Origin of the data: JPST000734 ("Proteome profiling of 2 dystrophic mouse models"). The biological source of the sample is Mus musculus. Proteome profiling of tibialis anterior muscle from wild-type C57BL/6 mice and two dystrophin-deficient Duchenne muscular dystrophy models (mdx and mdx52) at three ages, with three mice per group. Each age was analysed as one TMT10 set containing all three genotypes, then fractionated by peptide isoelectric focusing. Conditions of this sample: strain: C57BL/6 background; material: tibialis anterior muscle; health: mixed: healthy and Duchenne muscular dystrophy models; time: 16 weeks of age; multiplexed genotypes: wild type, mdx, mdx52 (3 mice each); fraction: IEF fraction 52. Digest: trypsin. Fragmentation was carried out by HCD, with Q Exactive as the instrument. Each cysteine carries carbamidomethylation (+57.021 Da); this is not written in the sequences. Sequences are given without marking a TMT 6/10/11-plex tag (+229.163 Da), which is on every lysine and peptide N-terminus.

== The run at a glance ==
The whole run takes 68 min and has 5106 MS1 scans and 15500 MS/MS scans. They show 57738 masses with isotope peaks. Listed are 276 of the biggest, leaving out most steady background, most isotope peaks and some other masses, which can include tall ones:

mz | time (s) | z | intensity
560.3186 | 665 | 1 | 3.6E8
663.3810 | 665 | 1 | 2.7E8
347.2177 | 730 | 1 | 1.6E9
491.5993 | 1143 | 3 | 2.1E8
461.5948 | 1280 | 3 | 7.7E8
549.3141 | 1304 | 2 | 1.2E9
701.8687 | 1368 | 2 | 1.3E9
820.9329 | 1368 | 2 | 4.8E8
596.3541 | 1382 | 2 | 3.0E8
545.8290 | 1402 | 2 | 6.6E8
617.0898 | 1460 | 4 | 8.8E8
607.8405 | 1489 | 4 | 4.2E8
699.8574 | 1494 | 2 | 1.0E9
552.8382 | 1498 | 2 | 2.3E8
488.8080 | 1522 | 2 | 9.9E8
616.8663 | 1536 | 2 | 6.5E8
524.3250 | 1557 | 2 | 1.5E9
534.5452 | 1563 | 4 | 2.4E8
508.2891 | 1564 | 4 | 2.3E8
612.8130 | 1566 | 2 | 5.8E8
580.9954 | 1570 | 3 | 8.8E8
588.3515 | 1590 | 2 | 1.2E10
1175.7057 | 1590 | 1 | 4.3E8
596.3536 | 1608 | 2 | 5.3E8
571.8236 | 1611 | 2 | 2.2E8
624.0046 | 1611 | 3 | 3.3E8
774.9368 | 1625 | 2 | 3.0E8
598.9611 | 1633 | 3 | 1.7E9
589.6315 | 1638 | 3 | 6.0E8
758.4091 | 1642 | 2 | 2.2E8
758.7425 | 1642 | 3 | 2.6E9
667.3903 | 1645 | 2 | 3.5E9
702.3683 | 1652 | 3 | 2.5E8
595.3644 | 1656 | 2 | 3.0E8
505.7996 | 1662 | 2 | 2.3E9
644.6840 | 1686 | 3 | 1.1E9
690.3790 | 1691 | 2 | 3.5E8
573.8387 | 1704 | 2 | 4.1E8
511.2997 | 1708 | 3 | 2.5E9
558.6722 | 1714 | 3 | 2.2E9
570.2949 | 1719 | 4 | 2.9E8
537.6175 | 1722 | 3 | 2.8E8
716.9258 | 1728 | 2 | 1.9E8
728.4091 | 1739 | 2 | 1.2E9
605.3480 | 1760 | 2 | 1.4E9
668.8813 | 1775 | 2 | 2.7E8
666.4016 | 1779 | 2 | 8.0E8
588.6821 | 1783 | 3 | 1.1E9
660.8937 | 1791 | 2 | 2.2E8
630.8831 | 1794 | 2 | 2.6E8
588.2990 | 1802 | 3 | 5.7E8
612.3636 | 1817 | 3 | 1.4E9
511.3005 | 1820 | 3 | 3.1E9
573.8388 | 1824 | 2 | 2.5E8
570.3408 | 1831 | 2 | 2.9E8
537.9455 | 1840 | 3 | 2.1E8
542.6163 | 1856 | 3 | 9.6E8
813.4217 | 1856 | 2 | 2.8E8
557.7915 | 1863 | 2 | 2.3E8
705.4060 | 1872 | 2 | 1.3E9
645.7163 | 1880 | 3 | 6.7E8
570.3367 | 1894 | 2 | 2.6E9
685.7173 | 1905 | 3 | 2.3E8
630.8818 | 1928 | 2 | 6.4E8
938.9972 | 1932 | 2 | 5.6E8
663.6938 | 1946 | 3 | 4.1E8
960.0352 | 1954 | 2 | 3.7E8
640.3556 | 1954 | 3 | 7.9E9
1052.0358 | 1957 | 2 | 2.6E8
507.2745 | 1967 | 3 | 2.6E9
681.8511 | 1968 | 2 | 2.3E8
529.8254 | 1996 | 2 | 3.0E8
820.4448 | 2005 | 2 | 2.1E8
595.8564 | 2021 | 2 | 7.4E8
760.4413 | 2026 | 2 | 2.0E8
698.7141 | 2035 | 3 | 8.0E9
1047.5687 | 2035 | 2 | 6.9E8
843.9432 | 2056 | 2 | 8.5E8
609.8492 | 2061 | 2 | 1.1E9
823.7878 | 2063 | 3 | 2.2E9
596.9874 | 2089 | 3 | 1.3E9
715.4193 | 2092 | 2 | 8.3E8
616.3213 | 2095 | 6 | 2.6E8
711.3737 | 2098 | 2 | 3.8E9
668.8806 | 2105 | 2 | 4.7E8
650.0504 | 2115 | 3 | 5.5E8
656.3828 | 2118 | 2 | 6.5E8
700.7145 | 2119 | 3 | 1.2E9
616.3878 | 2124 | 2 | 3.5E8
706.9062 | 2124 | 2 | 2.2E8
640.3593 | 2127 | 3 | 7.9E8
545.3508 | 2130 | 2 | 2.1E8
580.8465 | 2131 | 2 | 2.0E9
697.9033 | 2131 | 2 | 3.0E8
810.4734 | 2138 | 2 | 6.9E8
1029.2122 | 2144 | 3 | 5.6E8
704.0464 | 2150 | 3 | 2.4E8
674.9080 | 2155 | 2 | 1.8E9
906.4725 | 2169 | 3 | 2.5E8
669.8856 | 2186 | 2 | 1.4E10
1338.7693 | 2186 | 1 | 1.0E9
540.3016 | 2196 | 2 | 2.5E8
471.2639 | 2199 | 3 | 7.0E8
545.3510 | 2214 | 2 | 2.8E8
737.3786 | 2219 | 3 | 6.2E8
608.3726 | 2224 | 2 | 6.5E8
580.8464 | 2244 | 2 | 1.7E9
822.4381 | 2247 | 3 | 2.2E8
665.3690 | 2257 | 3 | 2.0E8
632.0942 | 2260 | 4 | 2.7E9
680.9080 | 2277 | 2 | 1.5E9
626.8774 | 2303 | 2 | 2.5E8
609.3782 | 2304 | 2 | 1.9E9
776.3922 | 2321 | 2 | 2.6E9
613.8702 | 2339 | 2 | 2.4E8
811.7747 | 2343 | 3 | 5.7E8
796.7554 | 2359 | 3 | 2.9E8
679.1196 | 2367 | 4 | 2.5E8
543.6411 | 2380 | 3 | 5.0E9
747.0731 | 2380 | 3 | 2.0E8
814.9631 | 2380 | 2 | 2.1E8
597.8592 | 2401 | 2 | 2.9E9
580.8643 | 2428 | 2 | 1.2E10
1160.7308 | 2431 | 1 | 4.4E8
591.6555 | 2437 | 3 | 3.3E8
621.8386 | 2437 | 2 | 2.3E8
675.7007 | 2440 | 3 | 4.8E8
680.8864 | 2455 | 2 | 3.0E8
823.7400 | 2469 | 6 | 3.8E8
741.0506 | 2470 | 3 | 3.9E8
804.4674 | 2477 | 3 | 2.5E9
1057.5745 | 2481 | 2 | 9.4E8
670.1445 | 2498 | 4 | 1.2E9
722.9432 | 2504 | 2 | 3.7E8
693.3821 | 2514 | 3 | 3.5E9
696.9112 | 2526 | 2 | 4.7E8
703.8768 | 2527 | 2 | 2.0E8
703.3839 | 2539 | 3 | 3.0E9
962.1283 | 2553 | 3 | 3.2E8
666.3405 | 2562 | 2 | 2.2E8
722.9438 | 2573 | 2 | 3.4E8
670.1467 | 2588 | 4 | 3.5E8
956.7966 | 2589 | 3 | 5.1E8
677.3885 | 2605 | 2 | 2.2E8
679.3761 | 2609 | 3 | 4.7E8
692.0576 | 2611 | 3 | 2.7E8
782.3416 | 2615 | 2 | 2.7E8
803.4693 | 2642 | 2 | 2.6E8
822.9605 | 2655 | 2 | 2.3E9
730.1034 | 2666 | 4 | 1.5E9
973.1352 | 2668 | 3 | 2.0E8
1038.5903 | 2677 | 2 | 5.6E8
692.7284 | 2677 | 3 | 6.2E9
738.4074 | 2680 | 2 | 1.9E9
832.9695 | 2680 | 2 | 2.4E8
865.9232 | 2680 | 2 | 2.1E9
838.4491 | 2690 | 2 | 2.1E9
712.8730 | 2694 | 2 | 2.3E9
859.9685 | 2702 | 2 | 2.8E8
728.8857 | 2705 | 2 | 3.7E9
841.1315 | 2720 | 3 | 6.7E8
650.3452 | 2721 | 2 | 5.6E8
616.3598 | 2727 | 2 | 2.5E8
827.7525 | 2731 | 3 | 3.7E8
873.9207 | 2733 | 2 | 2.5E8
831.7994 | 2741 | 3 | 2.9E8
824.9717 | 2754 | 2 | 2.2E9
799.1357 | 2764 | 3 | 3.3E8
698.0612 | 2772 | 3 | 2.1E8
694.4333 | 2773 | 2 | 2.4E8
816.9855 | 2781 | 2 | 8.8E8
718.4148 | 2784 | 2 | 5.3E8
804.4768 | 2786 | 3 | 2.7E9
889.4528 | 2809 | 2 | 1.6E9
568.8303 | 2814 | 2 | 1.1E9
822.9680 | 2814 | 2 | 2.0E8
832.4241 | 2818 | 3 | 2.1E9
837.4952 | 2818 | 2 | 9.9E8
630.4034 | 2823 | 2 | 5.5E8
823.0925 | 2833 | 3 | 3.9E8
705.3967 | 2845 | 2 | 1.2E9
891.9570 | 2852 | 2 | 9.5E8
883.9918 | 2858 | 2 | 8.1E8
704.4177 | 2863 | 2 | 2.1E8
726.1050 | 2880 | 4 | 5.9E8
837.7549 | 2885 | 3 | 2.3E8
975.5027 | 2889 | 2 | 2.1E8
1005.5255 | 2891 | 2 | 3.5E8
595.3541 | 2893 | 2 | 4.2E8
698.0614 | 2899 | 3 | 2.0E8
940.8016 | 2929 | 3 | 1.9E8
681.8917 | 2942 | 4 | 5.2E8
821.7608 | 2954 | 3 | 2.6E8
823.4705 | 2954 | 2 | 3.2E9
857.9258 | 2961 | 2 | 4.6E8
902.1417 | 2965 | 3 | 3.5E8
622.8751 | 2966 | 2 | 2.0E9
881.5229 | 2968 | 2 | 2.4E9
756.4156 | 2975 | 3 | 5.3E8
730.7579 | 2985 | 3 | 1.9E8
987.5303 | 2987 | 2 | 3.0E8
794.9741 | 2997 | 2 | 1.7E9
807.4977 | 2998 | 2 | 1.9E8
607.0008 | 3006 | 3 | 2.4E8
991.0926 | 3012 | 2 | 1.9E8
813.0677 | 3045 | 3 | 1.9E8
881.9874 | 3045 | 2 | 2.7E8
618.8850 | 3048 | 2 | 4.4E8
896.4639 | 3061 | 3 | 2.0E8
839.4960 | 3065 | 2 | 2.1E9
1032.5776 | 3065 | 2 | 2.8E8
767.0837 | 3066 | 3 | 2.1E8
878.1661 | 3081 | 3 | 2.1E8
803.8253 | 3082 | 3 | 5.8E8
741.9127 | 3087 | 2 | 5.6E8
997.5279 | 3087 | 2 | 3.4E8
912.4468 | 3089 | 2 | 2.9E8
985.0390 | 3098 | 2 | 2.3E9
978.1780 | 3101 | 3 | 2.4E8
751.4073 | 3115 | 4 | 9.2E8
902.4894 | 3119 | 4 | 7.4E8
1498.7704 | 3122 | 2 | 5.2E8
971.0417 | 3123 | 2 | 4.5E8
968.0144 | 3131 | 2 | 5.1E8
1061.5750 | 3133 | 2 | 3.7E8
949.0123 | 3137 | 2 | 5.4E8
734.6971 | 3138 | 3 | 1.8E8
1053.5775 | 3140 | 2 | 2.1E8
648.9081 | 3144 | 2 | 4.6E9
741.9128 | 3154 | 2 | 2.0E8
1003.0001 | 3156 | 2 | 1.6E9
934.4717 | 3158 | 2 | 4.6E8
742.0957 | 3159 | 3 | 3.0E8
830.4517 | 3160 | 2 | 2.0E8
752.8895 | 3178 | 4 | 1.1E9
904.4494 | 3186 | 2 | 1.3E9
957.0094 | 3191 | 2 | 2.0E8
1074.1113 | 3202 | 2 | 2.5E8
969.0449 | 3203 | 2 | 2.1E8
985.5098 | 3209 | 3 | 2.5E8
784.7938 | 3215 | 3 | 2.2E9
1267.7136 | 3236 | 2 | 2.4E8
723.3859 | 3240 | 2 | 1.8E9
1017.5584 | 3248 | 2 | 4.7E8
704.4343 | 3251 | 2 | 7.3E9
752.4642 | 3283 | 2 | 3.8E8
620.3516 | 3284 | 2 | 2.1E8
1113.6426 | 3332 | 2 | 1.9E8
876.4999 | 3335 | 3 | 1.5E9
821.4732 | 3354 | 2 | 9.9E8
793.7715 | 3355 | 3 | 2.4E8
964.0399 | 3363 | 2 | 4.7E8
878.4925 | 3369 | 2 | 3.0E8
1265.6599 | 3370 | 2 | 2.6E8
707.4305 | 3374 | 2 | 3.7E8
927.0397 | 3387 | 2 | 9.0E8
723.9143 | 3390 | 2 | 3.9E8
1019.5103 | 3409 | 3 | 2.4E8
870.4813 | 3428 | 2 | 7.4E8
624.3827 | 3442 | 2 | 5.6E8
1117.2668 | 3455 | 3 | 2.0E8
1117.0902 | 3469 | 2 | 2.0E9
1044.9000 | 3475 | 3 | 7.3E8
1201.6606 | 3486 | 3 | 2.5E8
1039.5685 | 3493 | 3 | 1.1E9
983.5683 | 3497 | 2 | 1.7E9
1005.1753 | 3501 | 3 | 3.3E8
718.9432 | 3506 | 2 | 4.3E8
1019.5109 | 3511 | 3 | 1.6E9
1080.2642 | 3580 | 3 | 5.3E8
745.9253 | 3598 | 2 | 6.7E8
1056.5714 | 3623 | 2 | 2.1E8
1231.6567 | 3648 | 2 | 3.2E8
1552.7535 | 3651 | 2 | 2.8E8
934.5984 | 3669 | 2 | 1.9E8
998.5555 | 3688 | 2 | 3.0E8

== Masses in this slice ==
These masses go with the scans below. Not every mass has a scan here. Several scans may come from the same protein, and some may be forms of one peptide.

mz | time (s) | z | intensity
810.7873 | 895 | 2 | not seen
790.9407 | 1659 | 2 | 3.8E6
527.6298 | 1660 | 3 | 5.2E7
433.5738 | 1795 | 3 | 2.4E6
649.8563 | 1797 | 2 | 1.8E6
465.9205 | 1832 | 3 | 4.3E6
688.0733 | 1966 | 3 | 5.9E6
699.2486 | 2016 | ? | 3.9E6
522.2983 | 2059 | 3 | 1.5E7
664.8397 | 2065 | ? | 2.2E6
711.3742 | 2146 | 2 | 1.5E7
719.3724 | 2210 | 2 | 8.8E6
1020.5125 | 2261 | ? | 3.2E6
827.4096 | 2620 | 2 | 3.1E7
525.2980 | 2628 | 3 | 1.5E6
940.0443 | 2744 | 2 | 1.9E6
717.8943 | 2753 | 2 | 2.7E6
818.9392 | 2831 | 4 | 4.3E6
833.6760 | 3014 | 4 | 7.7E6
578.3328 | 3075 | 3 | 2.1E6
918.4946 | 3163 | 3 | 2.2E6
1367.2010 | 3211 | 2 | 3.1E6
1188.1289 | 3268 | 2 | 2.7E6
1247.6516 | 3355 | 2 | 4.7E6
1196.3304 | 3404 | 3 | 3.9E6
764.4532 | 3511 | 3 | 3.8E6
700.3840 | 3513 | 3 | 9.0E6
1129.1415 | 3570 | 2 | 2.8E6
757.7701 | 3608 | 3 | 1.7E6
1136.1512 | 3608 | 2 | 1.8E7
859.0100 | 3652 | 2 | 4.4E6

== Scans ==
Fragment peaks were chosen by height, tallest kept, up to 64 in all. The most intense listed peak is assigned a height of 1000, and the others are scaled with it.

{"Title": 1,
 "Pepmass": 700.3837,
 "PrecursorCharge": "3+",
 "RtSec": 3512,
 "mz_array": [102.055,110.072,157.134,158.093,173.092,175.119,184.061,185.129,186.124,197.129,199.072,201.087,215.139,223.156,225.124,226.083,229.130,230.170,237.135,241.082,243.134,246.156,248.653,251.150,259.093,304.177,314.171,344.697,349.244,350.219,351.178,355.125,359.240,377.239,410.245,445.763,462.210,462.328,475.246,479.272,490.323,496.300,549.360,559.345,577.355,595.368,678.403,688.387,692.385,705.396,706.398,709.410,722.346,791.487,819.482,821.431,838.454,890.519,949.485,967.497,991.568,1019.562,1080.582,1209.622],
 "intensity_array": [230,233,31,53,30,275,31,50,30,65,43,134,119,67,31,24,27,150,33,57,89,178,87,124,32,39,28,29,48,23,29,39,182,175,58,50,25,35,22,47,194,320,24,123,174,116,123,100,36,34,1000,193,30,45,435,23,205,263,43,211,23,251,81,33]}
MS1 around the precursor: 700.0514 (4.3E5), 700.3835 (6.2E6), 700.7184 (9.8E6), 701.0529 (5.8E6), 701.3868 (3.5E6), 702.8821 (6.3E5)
First choice: FLSELAQ[+0.9840]LEENVHLAR 99%
Peak labels: 102.055: imm E, 110.072: imm H, 157.134: LA-CO internal, 158.093: y1-NH3, 173.092: AQ[+0.9840]-CO internal, 175.119: y1, 185.129: LA internal, 201.087: AQ[+0.9840] internal, 215.139: EL-CO internal, 223.156: HL-CO internal, 225.124: EL-H2O internal, 229.130: y2-NH3, 230.170: cleaved tag, 237.135: VH internal, 241.082: EE-H2O internal, 243.134: EL internal, 246.156: y2, 248.653: y4++, 251.150: HL internal, 259.093: EE internal, 314.171: ELA internal, 349.244: a1, 350.219: VHL internal, 351.178: NVH internal, 359.240: y3, 377.239: b1, 462.328: a2, 475.246: y8-H2O++, 479.272: y4-NH3, 490.323: b2, 496.300: y4, 549.360: a3, 559.345: b3-H2O, 577.355: b3, 595.368: y5, 678.403: a4, 688.387: b4-H2O, 692.385: y6-NH3, 706.398: b4, 709.410: y6, 791.487: a5, 819.482: b5, 821.431: y7-NH3, 838.454: y7, 890.519: b6, 949.485: y8-H2O, 967.497: y8, 991.568: a7, 1019.562: b7, 1080.582: y9, 1209.622: y10

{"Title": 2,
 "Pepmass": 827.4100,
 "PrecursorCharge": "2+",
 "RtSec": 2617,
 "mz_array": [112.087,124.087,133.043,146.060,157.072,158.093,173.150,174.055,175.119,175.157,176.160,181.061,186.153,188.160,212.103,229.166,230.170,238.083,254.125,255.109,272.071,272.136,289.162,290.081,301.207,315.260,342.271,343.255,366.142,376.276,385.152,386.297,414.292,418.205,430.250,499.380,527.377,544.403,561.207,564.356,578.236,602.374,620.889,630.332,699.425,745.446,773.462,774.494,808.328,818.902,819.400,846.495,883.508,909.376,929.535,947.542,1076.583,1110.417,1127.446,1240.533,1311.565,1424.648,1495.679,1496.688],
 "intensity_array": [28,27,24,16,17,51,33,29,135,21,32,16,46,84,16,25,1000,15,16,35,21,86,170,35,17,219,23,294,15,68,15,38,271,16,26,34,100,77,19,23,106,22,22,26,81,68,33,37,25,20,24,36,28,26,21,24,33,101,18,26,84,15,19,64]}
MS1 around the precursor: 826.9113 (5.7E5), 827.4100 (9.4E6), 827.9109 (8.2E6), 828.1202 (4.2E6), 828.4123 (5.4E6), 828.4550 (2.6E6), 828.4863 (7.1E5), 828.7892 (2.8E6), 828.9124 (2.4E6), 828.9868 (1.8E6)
First choice: IAIW[+31.9898]TTECENR 90%
Peak labels: 112.087: imm R-NH3, 133.043: imm C(cam), 158.093: y1-NH3, 175.119: y1, 230.170: cleaved tag, 272.071: EC-H2O internal, 272.136: y2-NH3, 289.162: y2, 290.081: EC internal, 315.260: a1, 343.255: b1, 386.297: a2, 414.292: b2, 418.205: y3, 499.380: a3, 527.377: b3, 561.207: y4-NH3, 578.236: y4, 745.446: b4, 808.328: y6, 818.902: p-NH3++, 819.400: p-NH3++ iso1, 846.495: b5, 909.376: y7, 929.535: b6-H2O, 947.542: b6, 1076.583: b7, 1110.417: y8-NH3, 1127.446: y8, 1240.533: y9, 1311.565: y10

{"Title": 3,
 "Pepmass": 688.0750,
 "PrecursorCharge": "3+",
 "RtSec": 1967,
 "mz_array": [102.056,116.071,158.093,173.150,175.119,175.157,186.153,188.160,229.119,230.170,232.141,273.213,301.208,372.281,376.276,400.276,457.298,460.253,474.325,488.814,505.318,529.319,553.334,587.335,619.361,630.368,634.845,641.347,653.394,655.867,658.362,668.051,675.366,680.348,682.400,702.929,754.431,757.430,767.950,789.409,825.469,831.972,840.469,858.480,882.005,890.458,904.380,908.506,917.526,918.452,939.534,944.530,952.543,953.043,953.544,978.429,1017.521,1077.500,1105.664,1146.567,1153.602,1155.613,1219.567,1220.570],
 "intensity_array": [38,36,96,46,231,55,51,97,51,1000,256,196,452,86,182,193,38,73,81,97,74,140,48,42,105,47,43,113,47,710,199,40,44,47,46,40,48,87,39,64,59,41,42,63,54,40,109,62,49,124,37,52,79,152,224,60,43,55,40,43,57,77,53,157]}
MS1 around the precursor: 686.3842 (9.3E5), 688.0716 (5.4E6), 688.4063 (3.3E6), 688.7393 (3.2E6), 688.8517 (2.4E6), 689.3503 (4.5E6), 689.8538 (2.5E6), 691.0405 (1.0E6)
First choice: AVEEVTVEKNEK 99%
Peak labels: 102.056: imm E, 230.170: cleaved tag, 273.213: a1, 301.208: b1, 372.281: a2, 376.276: y1, 400.276: b2, 488.814: y4++, 505.318: y2, 529.319: b3, 553.334: y5++, 619.361: y3, 630.368: a4, 653.394: y7++, 658.362: b4, 682.400: p-NH3+++, 702.929: y8++, 757.430: b5, 831.972: y10++, 840.469: b6-H2O, 858.480: b6, 939.534: b7-H2O, 1105.664: y5

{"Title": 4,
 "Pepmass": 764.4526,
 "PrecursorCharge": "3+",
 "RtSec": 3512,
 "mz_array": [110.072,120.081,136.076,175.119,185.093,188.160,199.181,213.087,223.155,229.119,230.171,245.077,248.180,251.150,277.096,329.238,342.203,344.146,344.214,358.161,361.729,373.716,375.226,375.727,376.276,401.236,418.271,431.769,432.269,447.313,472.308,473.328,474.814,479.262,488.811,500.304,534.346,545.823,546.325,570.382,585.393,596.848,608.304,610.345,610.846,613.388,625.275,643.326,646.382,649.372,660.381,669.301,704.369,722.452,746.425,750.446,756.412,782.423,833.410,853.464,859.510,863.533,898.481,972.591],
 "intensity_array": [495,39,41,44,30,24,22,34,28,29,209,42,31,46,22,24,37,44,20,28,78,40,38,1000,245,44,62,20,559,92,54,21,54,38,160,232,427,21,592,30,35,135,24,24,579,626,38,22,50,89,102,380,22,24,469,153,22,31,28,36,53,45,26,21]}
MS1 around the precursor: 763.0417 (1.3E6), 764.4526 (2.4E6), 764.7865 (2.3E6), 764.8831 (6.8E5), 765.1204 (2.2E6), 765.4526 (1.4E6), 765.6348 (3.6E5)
First choice: NGVIHLIDEVLIPDSAK 99%
Peak labels: 110.072: imm H, 185.093: PD-CO internal, 213.087: PD internal, 223.155: IH-CO internal, 229.119: ID internal, 230.171: cleaved tag, 245.077: DE internal, 251.150: IH internal, 342.203: LID internal, 344.146: DEV internal, 344.214: b1, 358.161: IDE internal, 373.716: y5++, 375.727: b5++, 376.276: y1, 401.236: b2, 432.269: b6++, 447.313: y2, 472.308: a3, 479.262: HLID internal, 488.811: b7++, 500.304: b3, 534.346: y3, 546.325: b8++, 585.393: a4, 610.846: b9++, 613.388: b4, 649.372: y4, 660.381: b10++, 722.452: a5, 746.425: y5, 750.446: b5, 859.510: y6, 863.533: b6, 972.591: y7

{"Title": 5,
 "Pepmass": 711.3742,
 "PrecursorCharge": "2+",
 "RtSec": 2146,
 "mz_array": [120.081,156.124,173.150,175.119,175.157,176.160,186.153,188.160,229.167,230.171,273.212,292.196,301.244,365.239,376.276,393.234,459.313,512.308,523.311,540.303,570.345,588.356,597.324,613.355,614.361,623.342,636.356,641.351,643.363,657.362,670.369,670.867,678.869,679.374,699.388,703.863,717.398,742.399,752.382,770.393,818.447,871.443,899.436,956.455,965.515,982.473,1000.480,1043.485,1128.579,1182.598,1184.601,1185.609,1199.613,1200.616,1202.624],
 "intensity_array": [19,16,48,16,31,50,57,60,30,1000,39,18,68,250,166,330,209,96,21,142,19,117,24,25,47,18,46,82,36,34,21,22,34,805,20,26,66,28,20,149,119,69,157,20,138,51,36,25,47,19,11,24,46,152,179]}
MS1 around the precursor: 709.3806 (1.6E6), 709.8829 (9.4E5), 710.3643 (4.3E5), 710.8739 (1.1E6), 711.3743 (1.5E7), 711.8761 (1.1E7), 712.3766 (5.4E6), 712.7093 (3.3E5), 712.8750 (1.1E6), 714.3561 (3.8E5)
First choice: YFTEEM[+15.9949]K 99%
Peak labels: 120.081: imm F, 230.171: cleaved tag, 365.239: a1, 376.276: y1, 393.234: b1, 459.313: y2-CH4SO, 512.308: a2, 523.311: y2, 540.303: b2, 588.356: y3-CH4SO, 613.355: a3, 623.342: b3-H2O, 641.351: b3, 679.374: p-CH4SO++, 717.398: y4-CH4SO, 742.399: a4, 752.382: b4-H2O, 770.393: b4, 818.447: y5-CH4SO, 871.443: a5, 899.436: b5, 965.515: y6-CH4SO, 982.473: b6-CH4SO

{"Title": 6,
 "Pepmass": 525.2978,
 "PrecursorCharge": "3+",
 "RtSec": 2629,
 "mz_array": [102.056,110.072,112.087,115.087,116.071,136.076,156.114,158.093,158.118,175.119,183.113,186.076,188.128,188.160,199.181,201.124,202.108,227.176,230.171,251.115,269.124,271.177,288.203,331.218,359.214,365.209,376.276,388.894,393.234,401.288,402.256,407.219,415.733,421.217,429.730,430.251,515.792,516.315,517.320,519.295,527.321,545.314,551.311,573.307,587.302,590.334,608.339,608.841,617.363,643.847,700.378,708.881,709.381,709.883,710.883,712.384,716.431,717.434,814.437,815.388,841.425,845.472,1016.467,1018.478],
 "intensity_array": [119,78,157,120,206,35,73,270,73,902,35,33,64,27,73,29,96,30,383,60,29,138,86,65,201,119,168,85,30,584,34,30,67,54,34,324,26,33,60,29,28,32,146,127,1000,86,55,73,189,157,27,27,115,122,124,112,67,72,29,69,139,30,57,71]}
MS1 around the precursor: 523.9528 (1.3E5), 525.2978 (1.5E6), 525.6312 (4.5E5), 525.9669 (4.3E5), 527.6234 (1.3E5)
First choice: EAE[+14.0157]REVTDLLR 90%
Peak labels: 102.056: imm E, 112.087: imm R-NH3, 158.093: y1-NH3, 175.119: y1, 183.113: VT-H2O internal, 199.181: LL-CO internal, 201.124: VT internal, 227.176: LL internal, 230.171: cleaved tag, 271.177: y2-NH3, 288.203: y2, 331.218: a1, 359.214: b1, 365.209: b4++, 401.288: y3, 402.256: a2, 421.217: b5-NH3++, 429.730: b5++, 430.251: b2, 516.315: y4, 519.295: p-H2O+++, 545.314: a3, 573.307: b3, 587.302: b8++, 608.339: y10++, 608.841: y10++ iso1, 617.363: y5, 643.847: b9++, 712.384: b4-NH3, 716.431: y6, 841.425: b5-NH3, 845.472: y7

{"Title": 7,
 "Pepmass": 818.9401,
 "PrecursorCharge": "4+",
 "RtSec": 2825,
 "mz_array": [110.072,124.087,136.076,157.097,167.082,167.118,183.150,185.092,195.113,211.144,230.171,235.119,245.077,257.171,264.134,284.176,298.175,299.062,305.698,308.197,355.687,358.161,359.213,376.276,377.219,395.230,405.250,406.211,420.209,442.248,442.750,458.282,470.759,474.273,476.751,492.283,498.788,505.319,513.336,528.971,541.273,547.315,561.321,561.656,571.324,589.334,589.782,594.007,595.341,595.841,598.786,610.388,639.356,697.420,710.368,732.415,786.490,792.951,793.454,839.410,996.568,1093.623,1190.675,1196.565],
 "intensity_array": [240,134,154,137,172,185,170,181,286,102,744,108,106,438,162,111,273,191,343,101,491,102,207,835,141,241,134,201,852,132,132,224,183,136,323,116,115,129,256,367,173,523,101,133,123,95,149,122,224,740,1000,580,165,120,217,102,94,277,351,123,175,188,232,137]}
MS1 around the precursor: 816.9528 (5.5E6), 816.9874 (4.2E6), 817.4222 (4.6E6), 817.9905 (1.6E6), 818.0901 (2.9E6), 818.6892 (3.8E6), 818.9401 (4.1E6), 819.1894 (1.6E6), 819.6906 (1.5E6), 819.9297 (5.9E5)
First choice: EVHDELEDLPSPPPPLSPPPTTSPHK as its M+1 isotope 99%
Peak labels: 110.072: imm H, 157.097: PS-CO internal, 167.082: PS-H2O internal, 167.118: PP-CO internal, 183.150: LP-CO internal, 185.092: PS internal, 195.113: PP internal, 211.144: LP internal, 230.171: cleaved tag, 235.119: PH internal, 245.077: DE internal, 257.171: y2++, 298.175: b3++, 305.698: y3++, 308.197: PPL internal, 355.687: b4++, 358.161: DEL internal, 359.213: b1, 376.276: y1, 395.230: LPSP internal, 405.250: PPPL internal, 420.209: b5++, 458.282: b2, 476.751: b6++, 492.283: PPPLS internal, 498.788: y7++, 513.336: y2, 528.971: y13+++, 541.273: b7++, 547.315: y8++, 561.321: y14+++, 561.656: y14+++ iso1, 589.334: PPPPLS internal, 589.782: b8-H2O++, 595.341: b3, 595.841: y9++, 598.786: b8++, 610.388: y3, 639.356: y10++, 697.420: y4, 710.368: b4, 792.951: y13++, 793.454: y13++ iso1, 839.410: b5, 996.568: y7, 1093.623: y8, 1190.675: y9, 1196.565: b8

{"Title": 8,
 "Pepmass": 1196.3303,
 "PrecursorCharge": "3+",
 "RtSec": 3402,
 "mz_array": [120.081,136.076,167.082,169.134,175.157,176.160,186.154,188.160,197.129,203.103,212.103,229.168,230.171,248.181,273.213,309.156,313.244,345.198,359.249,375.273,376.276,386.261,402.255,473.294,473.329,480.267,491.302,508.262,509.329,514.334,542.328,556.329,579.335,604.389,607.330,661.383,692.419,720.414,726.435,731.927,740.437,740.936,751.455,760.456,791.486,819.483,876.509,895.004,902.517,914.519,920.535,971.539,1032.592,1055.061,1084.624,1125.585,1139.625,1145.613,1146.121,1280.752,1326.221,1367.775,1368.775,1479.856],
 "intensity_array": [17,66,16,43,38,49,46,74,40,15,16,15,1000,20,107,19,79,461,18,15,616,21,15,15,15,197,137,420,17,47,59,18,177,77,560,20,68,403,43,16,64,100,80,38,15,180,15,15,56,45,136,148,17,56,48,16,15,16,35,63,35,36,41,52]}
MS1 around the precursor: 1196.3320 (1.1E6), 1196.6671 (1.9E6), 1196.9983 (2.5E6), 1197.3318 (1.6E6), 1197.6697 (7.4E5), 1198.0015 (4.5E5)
First choice: DYVIVTW[+15.9949]KPPNTTTESPVIGYFIDK 75%
Peak labels: 120.081: imm F, 136.076: imm Y, 169.134: PV-CO internal, 197.129: PV internal, 203.103: TT internal, 212.103: PN internal, 230.171: cleaved tag, 309.156: PPN internal, 345.198: b1, 359.249: y1-NH3, 376.276: y1, 473.294: y2-H2O, 480.267: a2, 491.302: y2, 508.262: b2, 579.335: a3, 604.389: y3, 607.330: b3, 661.383: TW[+15.9949]K internal, 692.419: a4, 720.414: b4, 731.927: b8-NH3++, 740.437: b8++, 740.936: b8++ iso1, 751.455: y4, 760.456: VTW[+15.9949]K internal, 791.486: a5, 819.483: b5, 902.517: b6-H2O, 914.519: y5, 920.535: b6, 971.539: y6, 1084.624: y7, 1145.613: b16-NH3++, 1146.121: b16-NH3++ iso1, 1280.752: y9, 1367.775: y10, 1368.775: y10 iso1, 1479.856: b8

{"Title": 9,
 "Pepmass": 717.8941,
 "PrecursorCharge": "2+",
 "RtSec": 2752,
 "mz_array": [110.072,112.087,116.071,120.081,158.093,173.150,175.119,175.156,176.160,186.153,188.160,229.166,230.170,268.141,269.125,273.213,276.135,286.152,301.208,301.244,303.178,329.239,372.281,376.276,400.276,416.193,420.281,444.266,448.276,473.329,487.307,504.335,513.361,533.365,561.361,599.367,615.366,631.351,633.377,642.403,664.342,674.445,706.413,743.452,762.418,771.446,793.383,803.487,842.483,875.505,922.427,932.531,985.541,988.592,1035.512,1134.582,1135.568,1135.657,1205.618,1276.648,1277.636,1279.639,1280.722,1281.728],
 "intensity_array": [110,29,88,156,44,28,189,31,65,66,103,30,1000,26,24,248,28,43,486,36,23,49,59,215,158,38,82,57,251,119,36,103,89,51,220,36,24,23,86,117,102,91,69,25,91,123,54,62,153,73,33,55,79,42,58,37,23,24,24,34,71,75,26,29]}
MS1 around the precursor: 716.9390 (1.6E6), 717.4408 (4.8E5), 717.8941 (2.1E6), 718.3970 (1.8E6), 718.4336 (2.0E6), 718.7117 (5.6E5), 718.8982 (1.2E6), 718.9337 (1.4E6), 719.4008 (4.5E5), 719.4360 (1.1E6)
First choice: AVLEEAE[+14.0157]FQR 90%
Peak labels: 112.087: imm R-NH3, 120.081: imm F, 158.093: y1-NH3, 175.119: y1, 230.170: cleaved tag, 273.213: a1, 286.152: y2-NH3, 301.208: b1, 303.178: y2, 372.281: a2, 400.276: b2, 513.361: b3, 642.403: b4, 664.342: y5, 743.452: a5, 771.446: b5, 793.383: y6, 842.483: b6, 922.427: y7, 985.541: b7, 1035.512: y8, 1134.582: y9

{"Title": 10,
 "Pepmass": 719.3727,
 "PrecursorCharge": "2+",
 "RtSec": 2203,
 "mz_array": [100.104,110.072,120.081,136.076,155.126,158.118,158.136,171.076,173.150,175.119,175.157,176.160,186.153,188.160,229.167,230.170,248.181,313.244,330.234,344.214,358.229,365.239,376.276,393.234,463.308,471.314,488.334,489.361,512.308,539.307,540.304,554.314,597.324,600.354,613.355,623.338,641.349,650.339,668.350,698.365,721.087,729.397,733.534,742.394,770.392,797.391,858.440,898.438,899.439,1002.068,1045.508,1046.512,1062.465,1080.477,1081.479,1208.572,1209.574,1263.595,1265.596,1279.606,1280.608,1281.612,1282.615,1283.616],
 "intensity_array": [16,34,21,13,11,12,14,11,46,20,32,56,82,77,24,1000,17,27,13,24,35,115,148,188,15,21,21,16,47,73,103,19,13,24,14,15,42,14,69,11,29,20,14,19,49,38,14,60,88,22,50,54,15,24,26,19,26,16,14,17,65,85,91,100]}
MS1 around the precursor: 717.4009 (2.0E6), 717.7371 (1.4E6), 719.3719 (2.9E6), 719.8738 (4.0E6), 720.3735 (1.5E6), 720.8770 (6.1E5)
Against scan 5, the neutral mass is about 16.00 Da heavier. Shared peaks include that scan's b1, b2, b3, b4, b5 and y1. Moved by the same mass: scan 5's y2 to 539.307.
First choice: YFTEEM[+31.9898]K 90%
Peak labels: 120.081: imm F, 136.076: imm Y, 230.170: cleaved tag, 365.239: a1, 376.276: y1, 393.234: b1, 512.308: a2, 539.307: y2, 540.304: b2, 613.355: a3, 623.338: b3-H2O, 641.349: b3, 650.339: y3-H2O, 668.350: y3, 742.394: a4, 770.392: b4, 797.391: y4, 898.438: y5, 899.439: b5, 1045.508: y6, 1046.512: y6 iso1, 1062.465: b6

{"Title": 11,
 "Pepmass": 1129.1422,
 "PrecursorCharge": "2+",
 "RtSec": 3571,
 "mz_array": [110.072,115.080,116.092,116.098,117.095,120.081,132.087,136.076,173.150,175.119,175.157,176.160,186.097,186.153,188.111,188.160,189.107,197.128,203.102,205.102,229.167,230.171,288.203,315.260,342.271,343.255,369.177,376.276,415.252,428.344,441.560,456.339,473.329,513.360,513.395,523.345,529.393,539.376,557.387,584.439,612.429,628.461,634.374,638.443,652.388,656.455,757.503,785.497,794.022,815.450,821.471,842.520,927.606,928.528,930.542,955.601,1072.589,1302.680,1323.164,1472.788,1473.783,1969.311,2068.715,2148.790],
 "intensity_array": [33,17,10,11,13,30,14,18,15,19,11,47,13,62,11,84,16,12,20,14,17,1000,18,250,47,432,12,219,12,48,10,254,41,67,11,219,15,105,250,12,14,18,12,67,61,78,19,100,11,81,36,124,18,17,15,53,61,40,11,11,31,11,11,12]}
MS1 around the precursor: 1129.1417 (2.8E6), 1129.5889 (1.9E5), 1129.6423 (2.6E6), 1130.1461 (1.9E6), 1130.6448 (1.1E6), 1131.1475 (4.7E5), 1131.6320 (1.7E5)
First choice: ILTVEGLTEGSLYEFK 99%
Peak labels: 120.081: imm F, 136.076: imm Y, 230.171: cleaved tag, 315.260: a1, 343.255: b1, 376.276: y1, 428.344: a2, 456.339: b2, 523.345: y2, 529.393: a3, 539.376: b3-H2O, 557.387: b3, 628.461: a4, 634.374: y3-H2O, 638.443: b4-H2O, 652.388: y3, 656.455: b4, 757.503: a5, 785.497: b5, 815.450: y4, 842.520: b6, 927.606: a7, 928.528: y5, 955.601: b7, 1072.589: y7, 1302.680: y9, 1472.788: y11

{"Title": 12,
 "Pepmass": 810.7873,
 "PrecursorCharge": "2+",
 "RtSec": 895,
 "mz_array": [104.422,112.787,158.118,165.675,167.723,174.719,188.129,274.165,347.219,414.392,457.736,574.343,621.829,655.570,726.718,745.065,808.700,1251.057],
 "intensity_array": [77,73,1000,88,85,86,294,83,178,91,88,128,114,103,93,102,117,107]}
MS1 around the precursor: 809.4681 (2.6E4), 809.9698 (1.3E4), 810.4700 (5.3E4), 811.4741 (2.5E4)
First choice: unidentified

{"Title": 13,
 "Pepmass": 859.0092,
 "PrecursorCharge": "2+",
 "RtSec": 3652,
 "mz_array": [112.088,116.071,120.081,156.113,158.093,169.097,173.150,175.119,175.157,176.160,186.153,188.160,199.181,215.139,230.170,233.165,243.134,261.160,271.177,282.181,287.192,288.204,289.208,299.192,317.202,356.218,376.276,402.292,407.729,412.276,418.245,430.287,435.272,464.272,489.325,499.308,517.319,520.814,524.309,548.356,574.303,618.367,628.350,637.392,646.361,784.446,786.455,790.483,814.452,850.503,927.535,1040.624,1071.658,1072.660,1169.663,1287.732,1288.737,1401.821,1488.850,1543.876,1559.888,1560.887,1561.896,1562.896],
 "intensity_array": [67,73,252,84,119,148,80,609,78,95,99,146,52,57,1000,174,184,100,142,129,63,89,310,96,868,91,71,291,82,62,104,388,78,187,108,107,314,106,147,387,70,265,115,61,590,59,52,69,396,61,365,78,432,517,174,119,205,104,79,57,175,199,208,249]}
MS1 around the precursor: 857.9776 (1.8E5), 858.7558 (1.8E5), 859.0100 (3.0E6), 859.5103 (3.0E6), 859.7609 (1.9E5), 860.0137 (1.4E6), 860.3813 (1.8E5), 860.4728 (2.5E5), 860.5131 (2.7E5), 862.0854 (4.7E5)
First choice: SISEPALLEIFLR 99%
Peak labels: 112.088: imm R-NH3, 120.081: imm F, 158.093: y1-NH3, 169.097: PA internal, 175.119: y1, 215.139: LE-CO internal, 230.170: cleaved tag, 233.165: IF-CO internal, 243.134: LE internal, 261.160: IF internal, 271.177: y2-NH3, 282.181: PAL internal, 288.204: y2, 289.208: a1, 317.202: b1, 356.218: LLE internal, 402.292: a2, 412.276: b2-H2O, 418.245: y3-NH3, 430.287: b2, 435.272: y3, 489.325: a3, 499.308: b3-H2O, 517.319: b3, 524.309: PALLE internal, 548.356: y4, 618.367: a4, 628.350: b4-H2O, 637.392: PALLEI internal, 646.361: b4, 786.455: a6, 790.483: y6, 814.452: b6, 850.503: p-NH3++, 927.535: b7, 1040.624: b8, 1071.658: y9, 1072.660: y9 iso1, 1169.663: b9, 1287.732: y11

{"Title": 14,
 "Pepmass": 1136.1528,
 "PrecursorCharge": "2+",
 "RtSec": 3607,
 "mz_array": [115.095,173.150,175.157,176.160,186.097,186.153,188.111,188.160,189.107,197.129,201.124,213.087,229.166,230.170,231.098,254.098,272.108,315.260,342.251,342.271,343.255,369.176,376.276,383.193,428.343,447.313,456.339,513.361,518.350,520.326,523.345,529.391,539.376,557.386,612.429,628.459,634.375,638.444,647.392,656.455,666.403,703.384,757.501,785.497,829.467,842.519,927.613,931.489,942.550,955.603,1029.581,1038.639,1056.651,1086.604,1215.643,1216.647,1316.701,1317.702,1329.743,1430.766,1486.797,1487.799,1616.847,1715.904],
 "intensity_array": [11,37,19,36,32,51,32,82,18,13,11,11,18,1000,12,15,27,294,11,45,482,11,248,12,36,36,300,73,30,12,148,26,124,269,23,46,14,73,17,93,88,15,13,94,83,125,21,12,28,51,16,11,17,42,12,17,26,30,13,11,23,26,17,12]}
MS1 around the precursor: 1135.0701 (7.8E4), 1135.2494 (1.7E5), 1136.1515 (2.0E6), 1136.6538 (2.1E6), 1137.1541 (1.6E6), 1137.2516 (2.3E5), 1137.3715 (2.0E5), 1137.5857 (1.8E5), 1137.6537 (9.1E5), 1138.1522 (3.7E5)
Against scan 11, this peptide measures about 14.02 Da heavier. Shared peaks include that scan's b2, b3, b4, b5, b6, b7, y1 and y2. Moved by the same mass: scan 11's y3 to 666.403, y4 to 829.467, y5 to 942.550, y7 to 1086.604, y9 to 1316.701.
First choice: ILTVEGLTEGSLYE[+14.0157]FK 90%
Peak labels: 201.124: TV internal, 213.087: TE-H2O internal, 230.170: cleaved tag, 231.098: TE internal, 315.260: a1, 343.255: b1, 376.276: y1, 428.343: a2, 456.339: b2, 523.345: y2, 529.391: a3, 539.376: b3-H2O, 557.386: b3, 628.459: a4, 638.444: b4-H2O, 656.455: b4, 666.403: y3, 757.501: a5, 785.497: b5, 829.467: y4, 842.519: b6, 927.613: a7, 942.550: y5, 955.603: b7, 1029.581: y6, 1038.639: b8-H2O, 1056.651: b8, 1086.604: y7, 1215.643: y8, 1216.647: y8 iso1, 1316.701: y9, 1317.702: y9 iso1, 1329.743: b11, 1486.797: y11, 1487.799: y11 iso1

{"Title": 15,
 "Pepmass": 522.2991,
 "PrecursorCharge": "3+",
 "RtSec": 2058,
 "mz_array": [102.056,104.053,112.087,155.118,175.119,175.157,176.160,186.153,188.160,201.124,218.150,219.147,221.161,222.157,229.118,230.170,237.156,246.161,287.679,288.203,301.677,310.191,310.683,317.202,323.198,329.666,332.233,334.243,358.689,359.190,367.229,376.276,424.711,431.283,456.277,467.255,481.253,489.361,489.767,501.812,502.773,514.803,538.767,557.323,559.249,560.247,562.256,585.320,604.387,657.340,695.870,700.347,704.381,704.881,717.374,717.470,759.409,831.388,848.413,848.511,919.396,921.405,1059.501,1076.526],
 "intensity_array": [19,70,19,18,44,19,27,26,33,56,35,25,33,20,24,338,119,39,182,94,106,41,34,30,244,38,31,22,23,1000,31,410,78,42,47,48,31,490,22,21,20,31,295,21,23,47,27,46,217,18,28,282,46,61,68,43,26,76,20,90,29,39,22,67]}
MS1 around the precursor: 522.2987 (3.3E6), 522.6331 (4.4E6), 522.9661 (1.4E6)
First choice: SREDMIDIK 99%
Peak labels: 102.056: imm E, 104.053: imm M, 112.087: imm R-NH3, 201.124: ID-CO internal, 229.118: ID internal, 230.170: cleaved tag, 237.156: b2++, 301.677: b3++, 317.202: b1, 359.190: b4++, 376.276: y1, 424.711: b5++, 456.277: b2-NH3, 481.253: b6++, 489.361: y2, 538.767: b7++, 585.320: b3-NH3, 604.387: y3, 700.347: b4-NH3, 717.374: b4, 717.470: y4, 831.388: b5-NH3, 848.413: b5, 848.511: y5, 1059.501: b7-NH3, 1076.526: b7

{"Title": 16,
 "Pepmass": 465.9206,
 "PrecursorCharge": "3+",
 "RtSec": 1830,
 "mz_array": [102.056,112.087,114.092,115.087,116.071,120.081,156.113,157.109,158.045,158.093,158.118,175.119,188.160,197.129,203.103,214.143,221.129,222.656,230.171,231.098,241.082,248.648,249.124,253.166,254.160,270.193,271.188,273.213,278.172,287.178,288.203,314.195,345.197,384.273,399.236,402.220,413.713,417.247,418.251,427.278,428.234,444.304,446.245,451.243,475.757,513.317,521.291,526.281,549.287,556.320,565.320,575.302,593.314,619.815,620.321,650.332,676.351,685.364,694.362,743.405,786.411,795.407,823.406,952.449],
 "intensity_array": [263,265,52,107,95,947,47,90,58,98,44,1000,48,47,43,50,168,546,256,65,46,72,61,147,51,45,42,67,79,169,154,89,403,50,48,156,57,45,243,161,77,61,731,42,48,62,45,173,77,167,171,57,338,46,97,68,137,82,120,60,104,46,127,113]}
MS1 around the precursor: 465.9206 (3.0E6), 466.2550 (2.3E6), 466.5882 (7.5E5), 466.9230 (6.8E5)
First choice: DTFTEELRR 99%
Peak labels: 102.056: imm E, 112.087: imm R-NH3, 120.081: imm F, 157.109: y1-H2O, 158.093: y1-NH3, 175.119: y1, 203.103: TE-CO internal, 214.143: y3-NH3++, 221.129: TF-CO internal, 222.656: y3++, 230.171: cleaved tag, 231.098: TE internal, 249.124: TF internal, 270.193: LR internal, 278.172: y4-H2O++, 287.178: y4++, 314.195: y2-NH3, 345.197: b1, 399.236: ELR internal, 402.220: y6++, 418.251: a2, 427.278: y3-NH3, 428.234: b2-H2O, 444.304: y3, 446.245: b2, 475.757: y7++, 526.281: y8++, 556.320: y4-NH3, 565.320: a3, 575.302: b3-H2O, 593.314: b3, 676.351: b4-H2O, 685.364: y5-NH3, 694.362: b4, 786.411: y6-NH3, 795.407: a5, 823.406: b5, 952.449: b6

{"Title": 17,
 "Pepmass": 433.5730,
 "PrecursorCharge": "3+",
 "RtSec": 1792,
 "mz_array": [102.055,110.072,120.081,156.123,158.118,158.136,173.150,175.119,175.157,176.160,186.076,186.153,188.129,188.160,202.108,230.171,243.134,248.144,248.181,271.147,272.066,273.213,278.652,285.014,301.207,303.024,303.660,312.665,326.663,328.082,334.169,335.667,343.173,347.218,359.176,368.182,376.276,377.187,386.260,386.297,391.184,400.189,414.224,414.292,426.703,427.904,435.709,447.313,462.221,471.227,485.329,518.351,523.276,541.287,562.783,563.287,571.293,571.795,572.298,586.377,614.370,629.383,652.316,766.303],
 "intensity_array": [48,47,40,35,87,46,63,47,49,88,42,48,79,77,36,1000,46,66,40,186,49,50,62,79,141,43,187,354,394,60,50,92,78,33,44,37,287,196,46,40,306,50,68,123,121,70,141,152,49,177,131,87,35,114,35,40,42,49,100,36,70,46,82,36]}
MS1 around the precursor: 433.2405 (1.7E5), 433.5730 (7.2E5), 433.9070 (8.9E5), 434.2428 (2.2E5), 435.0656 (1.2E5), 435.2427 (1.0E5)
First choice: ALAEEAAK, carrying a calcium ion in place of two protons (+37.947 Da) at an undetermined site 90%
Peak labels: 102.055: imm E, 230.171: cleaved tag, 273.213: a1, 301.207: b1, 376.276: y1, 386.297: a2, 414.292: b2, 447.313: y2, 485.329: b3, 518.351: y3, 629.383: y4-H2O, 652.316: b4

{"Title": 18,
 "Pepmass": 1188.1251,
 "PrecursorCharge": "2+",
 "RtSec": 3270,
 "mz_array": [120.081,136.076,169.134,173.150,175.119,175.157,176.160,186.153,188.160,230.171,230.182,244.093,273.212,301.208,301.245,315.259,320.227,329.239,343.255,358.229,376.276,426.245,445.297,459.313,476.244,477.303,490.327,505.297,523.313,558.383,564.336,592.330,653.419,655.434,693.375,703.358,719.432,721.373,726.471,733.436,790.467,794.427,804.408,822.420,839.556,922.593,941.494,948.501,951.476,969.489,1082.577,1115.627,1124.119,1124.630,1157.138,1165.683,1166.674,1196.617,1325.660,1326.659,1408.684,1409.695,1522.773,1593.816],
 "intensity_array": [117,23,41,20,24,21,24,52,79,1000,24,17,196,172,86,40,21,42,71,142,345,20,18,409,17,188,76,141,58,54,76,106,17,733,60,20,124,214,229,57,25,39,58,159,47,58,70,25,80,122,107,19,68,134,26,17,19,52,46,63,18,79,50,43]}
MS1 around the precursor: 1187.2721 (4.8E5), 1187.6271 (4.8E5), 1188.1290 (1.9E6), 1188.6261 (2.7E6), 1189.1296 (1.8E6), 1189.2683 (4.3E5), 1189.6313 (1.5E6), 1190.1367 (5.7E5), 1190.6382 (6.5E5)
First choice: AGFSETFLNEM[+15.9949]IAPVM[+15.9949]K 99%
Peak labels: 120.081: imm F, 230.171: cleaved tag, 273.212: a1, 301.208: b1, 358.229: b2, 376.276: y1, 459.313: y2-CH4SO, 477.303: a3, 505.297: b3, 523.313: y2, 558.383: y3-CH4SO, 564.336: a4, 592.330: b4, 655.434: y4-CH4SO, 693.375: a5, 703.358: b5-H2O, 719.432: y4, 721.373: b5, 726.471: y5-CH4SO, 790.467: y5, 794.427: a6, 804.408: b6-H2O, 822.420: b6, 839.556: y6-CH4SO, 941.494: a7, 951.476: b7-H2O, 969.489: b7, 1082.577: b8, 1115.627: y8-CH4SO, 1196.617: b9, 1325.660: b10, 1326.659: b10 iso1

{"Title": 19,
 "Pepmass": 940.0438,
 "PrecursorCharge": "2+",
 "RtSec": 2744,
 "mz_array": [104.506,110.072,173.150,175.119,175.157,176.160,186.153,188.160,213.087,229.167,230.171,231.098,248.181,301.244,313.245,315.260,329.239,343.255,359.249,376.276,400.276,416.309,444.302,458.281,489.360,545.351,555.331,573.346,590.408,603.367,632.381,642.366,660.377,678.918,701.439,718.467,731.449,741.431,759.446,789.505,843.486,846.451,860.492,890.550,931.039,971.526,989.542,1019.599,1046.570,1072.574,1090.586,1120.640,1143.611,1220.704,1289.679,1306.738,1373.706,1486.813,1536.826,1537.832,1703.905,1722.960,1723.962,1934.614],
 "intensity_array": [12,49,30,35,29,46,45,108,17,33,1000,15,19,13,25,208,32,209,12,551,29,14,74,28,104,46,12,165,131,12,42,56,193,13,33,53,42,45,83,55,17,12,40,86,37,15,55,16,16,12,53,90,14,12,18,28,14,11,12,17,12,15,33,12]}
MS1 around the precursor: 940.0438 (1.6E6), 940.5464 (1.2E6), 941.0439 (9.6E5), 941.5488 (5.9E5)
First choice: ITESVTETAQTIK 99%
Peak labels: 213.087: TE-H2O internal, 230.171: cleaved tag, 231.098: TE internal, 315.260: a1, 343.255: b1, 359.249: y1-NH3, 376.276: y1, 416.309: a2, 444.302: b2, 489.360: y2, 545.351: a3, 555.331: b3-H2O, 573.346: b3, 590.408: y3, 632.381: a4, 642.366: b4-H2O, 660.377: b4, 701.439: y4-NH3, 718.467: y4, 731.449: a5, 741.431: b5-H2O, 759.446: b5, 789.505: y5, 860.492: b6, 890.550: y6, 931.039: p-H2O++, 971.526: b7-H2O, 989.542: b7, 1019.599: y7, 1072.574: b8-H2O, 1090.586: b8, 1120.640: y8, 1143.611: b9-H2O, 1289.679: b10, 1306.738: y10, 1373.706: b11-NH3, 1536.826: y12, 1537.832: y12 iso1

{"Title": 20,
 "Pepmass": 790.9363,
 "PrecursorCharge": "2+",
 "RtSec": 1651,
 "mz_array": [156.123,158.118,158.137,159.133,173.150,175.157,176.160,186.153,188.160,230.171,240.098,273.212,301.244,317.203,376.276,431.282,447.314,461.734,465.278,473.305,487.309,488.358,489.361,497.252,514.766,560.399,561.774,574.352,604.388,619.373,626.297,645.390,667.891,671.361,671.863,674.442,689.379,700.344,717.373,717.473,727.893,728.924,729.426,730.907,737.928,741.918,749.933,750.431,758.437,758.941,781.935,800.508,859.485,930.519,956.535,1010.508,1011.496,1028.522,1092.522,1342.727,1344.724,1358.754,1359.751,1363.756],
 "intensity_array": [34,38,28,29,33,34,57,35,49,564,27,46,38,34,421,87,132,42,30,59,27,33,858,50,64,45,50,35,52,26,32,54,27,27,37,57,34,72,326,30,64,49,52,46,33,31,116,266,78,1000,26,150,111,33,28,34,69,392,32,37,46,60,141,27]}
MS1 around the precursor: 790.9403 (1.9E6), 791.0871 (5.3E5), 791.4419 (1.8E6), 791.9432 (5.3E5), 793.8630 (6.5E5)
Against scan 15, this peptide measures about 15.98 Da heavier. Shared peaks include scan 15's b1, b4, y1, y2, y3 and y4. Moved by the same mass: scan 15's b7 to 1092.522.
First choice: SREDM[+15.9949]IDIK 90%
Peak labels: 230.171: cleaved tag, 317.203: b1, 376.276: y1, 473.305: b2, 489.361: y2, 574.352: a3, 604.388: y3, 689.379: a4, 700.344: b4-NH3, 717.373: b4, 717.473: y4, 758.941: p-CH4SO++, 781.935: p-H2O++, 800.508: y5-CH4SO, 1028.522: b7-CH4SO, 1092.522: b7

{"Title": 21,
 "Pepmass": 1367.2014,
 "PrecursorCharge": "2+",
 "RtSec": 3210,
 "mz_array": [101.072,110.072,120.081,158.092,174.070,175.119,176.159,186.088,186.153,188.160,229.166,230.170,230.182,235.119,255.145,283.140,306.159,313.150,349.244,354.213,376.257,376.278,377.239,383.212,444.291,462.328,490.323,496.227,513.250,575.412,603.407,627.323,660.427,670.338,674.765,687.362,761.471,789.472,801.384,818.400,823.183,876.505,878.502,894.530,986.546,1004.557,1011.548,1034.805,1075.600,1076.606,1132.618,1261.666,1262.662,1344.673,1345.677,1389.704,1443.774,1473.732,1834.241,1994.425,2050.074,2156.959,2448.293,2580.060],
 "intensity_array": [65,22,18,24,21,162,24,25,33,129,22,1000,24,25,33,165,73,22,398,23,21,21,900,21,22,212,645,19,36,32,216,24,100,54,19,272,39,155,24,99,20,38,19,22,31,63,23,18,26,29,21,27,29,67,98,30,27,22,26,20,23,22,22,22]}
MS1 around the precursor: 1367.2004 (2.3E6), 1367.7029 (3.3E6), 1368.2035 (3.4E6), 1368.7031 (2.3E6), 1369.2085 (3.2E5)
First choice: FIIGESQAGEQPTQTVMPGQVMR 99%
Peak labels: 101.072: imm Q, 120.081: imm F, 158.092: y1-NH3, 175.119: y1, 186.088: GQ internal, 230.170: cleaved tag, 283.140: PGQ internal, 306.159: y2, 349.244: a1, 377.239: b1, 462.328: a2, 490.323: b2, 513.250: PGQVM internal, 575.412: a3, 603.407: b3, 660.427: b4, 670.338: y6-NH3, 687.362: y6, 761.471: a5, 789.472: b5, 801.384: y14++, 818.400: y7, 876.505: b6, 986.546: b7-H2O, 1004.557: b7, 1075.600: b8, 1076.606: b8 iso1, 1132.618: b9, 1261.666: b10, 1262.662: b10 iso1, 1344.673: y12, 1345.677: y12 iso1

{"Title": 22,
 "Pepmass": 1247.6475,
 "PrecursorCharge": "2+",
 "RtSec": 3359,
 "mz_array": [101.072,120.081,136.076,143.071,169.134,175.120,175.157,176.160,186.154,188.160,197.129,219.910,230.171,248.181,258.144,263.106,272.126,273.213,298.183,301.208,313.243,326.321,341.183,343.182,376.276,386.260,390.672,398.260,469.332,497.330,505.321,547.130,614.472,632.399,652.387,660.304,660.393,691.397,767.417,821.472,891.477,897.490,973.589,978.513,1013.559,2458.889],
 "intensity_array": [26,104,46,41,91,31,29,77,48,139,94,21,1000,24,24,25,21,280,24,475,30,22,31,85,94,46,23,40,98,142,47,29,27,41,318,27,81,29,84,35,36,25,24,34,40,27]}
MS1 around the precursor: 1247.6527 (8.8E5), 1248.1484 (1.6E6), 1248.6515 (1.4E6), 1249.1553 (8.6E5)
First choice: APVYSGSSPVSGYFVDFKE 99%
Peak labels: 120.081: imm F, 136.076: imm Y, 169.134: PV-CO internal, 197.129: PV internal, 230.171: cleaved tag, 263.106: DF internal, 272.126: SSP internal, 273.213: a1, 301.208: b1, 341.183: PVSG internal, 398.260: b2, 469.332: a3, 497.330: b3, 505.321: y2, 632.399: a4, 652.387: y3, 660.393: b4, 767.417: y4, 891.477: b7, 978.513: b8, 1013.559: y6

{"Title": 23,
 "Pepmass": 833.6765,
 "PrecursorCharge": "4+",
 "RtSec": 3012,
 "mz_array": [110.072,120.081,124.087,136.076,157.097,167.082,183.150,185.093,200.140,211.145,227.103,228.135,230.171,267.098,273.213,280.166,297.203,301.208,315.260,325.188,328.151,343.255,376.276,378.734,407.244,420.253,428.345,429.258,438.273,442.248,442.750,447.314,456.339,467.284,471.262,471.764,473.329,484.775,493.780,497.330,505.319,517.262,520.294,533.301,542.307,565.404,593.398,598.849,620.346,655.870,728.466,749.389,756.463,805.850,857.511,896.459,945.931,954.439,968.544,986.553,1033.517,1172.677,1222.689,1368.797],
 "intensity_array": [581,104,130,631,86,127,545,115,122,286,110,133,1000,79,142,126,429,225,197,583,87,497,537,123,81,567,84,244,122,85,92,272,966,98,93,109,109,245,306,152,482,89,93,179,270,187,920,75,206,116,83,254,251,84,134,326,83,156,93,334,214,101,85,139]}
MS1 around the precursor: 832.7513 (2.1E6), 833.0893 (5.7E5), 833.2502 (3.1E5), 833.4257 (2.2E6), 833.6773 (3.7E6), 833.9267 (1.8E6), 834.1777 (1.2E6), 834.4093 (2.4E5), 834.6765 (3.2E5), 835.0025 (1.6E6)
First choice: IIHYTEPINLPSLSDNTCHFEDEK as its M+1 isotope 99%
Peak labels: 110.072: imm H, 120.081: imm F, 136.076: imm Y, 157.097: PS-CO internal, 167.082: PS-H2O internal, 183.150: PI-CO internal, 185.093: PS internal, 200.140: IN-CO internal, 211.145: PI internal, 227.103: EP internal, 228.135: IN internal, 230.171: cleaved tag, 297.203: b3++, 315.260: a1, 325.188: PIN internal, 328.151: TEP internal, 343.255: b1, 376.276: y1, 378.734: b4++, 420.253: b5-H2O++, 428.345: a2, 429.258: b5++, 438.273: PINL internal, 456.339: b2, 484.775: b6-H2O++, 493.780: b6++, 505.319: y2, 517.262: y6++, 533.301: b7-H2O++, 542.307: b7++, 565.404: a3, 593.398: b3, 598.849: b8++, 620.346: y3, 655.870: b9++, 728.466: a4, 749.389: y4, 756.463: b4, 805.850: y11++, 857.511: b5, 896.459: y5, 945.931: y14-NH3++, 954.439: y14++, 968.544: b6-H2O, 986.553: b6, 1033.517: y6

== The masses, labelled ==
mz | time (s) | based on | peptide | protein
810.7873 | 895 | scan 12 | unknown | -
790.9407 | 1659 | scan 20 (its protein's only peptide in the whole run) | SREDM[+15.9949]IDIK | Rab6a (rests on one peptide)
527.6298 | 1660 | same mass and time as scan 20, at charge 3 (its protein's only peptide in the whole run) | SREDM[+15.9949]IDIK | Rab6a (rests on one peptide)
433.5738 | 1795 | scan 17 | ALAEEAAK + a calcium ion in place of two protons (+37.947 Da) (site open) | Lamc1
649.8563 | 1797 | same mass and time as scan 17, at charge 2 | ALAEEAAK plus a calcium ion in place of two protons (+37.947 Da), site not determined | Lamc1
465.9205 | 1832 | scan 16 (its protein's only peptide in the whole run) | DTFTEELRR | Ncbp2as2 (rests on one peptide)
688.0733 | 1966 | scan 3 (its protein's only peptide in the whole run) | AVEEVTVEKNEK | Tjp1 (rests on one peptide)
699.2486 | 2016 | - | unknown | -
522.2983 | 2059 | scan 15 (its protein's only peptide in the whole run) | SREDMIDIK | Rab6a (rests on one peptide)
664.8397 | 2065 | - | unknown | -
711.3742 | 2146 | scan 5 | YFTEEM[+15.9949]K | Myom2
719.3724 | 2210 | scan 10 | YFTEEM[+31.9898]K | Myom2
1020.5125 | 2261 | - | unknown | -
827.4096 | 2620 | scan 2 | IAIW[+31.9898]TTECENR | Eif4e
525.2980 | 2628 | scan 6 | EAE[+14.0157]REVTDLLR | Lamc1
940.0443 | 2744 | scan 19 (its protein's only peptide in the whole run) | ITESVTETAQTIK | Syap1 (rests on one peptide)
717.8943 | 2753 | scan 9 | AVLEEAE[+14.0157]FQR | Myom2
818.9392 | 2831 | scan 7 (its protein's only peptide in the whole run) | EVHDELEDLPSPPPPLSPPPTTSPHK as its M+1 isotope | Gphn (rests on one peptide)
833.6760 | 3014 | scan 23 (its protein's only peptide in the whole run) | IIHYTEPINLPSLSDNTCHFEDEK as its M+1 isotope | Mdga1 (rests on one peptide)
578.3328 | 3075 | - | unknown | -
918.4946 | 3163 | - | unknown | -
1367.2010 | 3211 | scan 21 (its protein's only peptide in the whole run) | FIIGESQAGEQPTQTVMPGQVMR | Gphn (rests on one peptide)
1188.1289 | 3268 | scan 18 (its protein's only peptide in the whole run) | AGFSETFLNEM[+15.9949]IAPVM[+15.9949]K | Pcyox1 (rests on one peptide)
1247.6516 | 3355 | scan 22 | APVYSGSSPVSGYFVDFKE | Myom2
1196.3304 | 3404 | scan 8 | DYVIVTW[+15.9949]KPPNTTTESPVIGYFIDK (uncertain) | Myom2, if the peptide is right
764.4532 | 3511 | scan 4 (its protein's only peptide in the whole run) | NGVIHLIDEVLIPDSAK | Postn (rests on one peptide)
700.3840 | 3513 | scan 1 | FLSELAQ[+0.9840]LEENVHLAR | Myom2
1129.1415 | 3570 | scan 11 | ILTVEGLTEGSLYEFK | Myom2
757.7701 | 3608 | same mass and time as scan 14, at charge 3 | ILTVEGLTEGSLYE[+14.0157]FK | Myom2
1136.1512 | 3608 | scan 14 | ILTVEGLTEGSLYE[+14.0157]FK | Myom2
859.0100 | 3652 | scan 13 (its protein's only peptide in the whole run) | SISEPALLEIFLR | Fhip1a (rests on one peptide)

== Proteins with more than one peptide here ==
- Scans 1, 5, 9, 10, 11, 14 and 22: 5 peptides of Myomesin 2 (Myom2, Q14BI5). These scans cover residues 104-119, 769-784, 835-853, 1112-1121 and 1255-1261 of its 1463 residues. Scan 8 may belong here too.
- Scans 6 and 17: 2 peptides of Laminin subunit gamma-1 (Lamc1, P02468). These scans cover residues 1075-1085 and 1345-1352 of its 1607 residues.
- Scans 7 and 21: 2 peptides of Gephyrin (Gphn, Q8BUV3). These scans cover residues 178-203 and 421-443 of its 769 residues.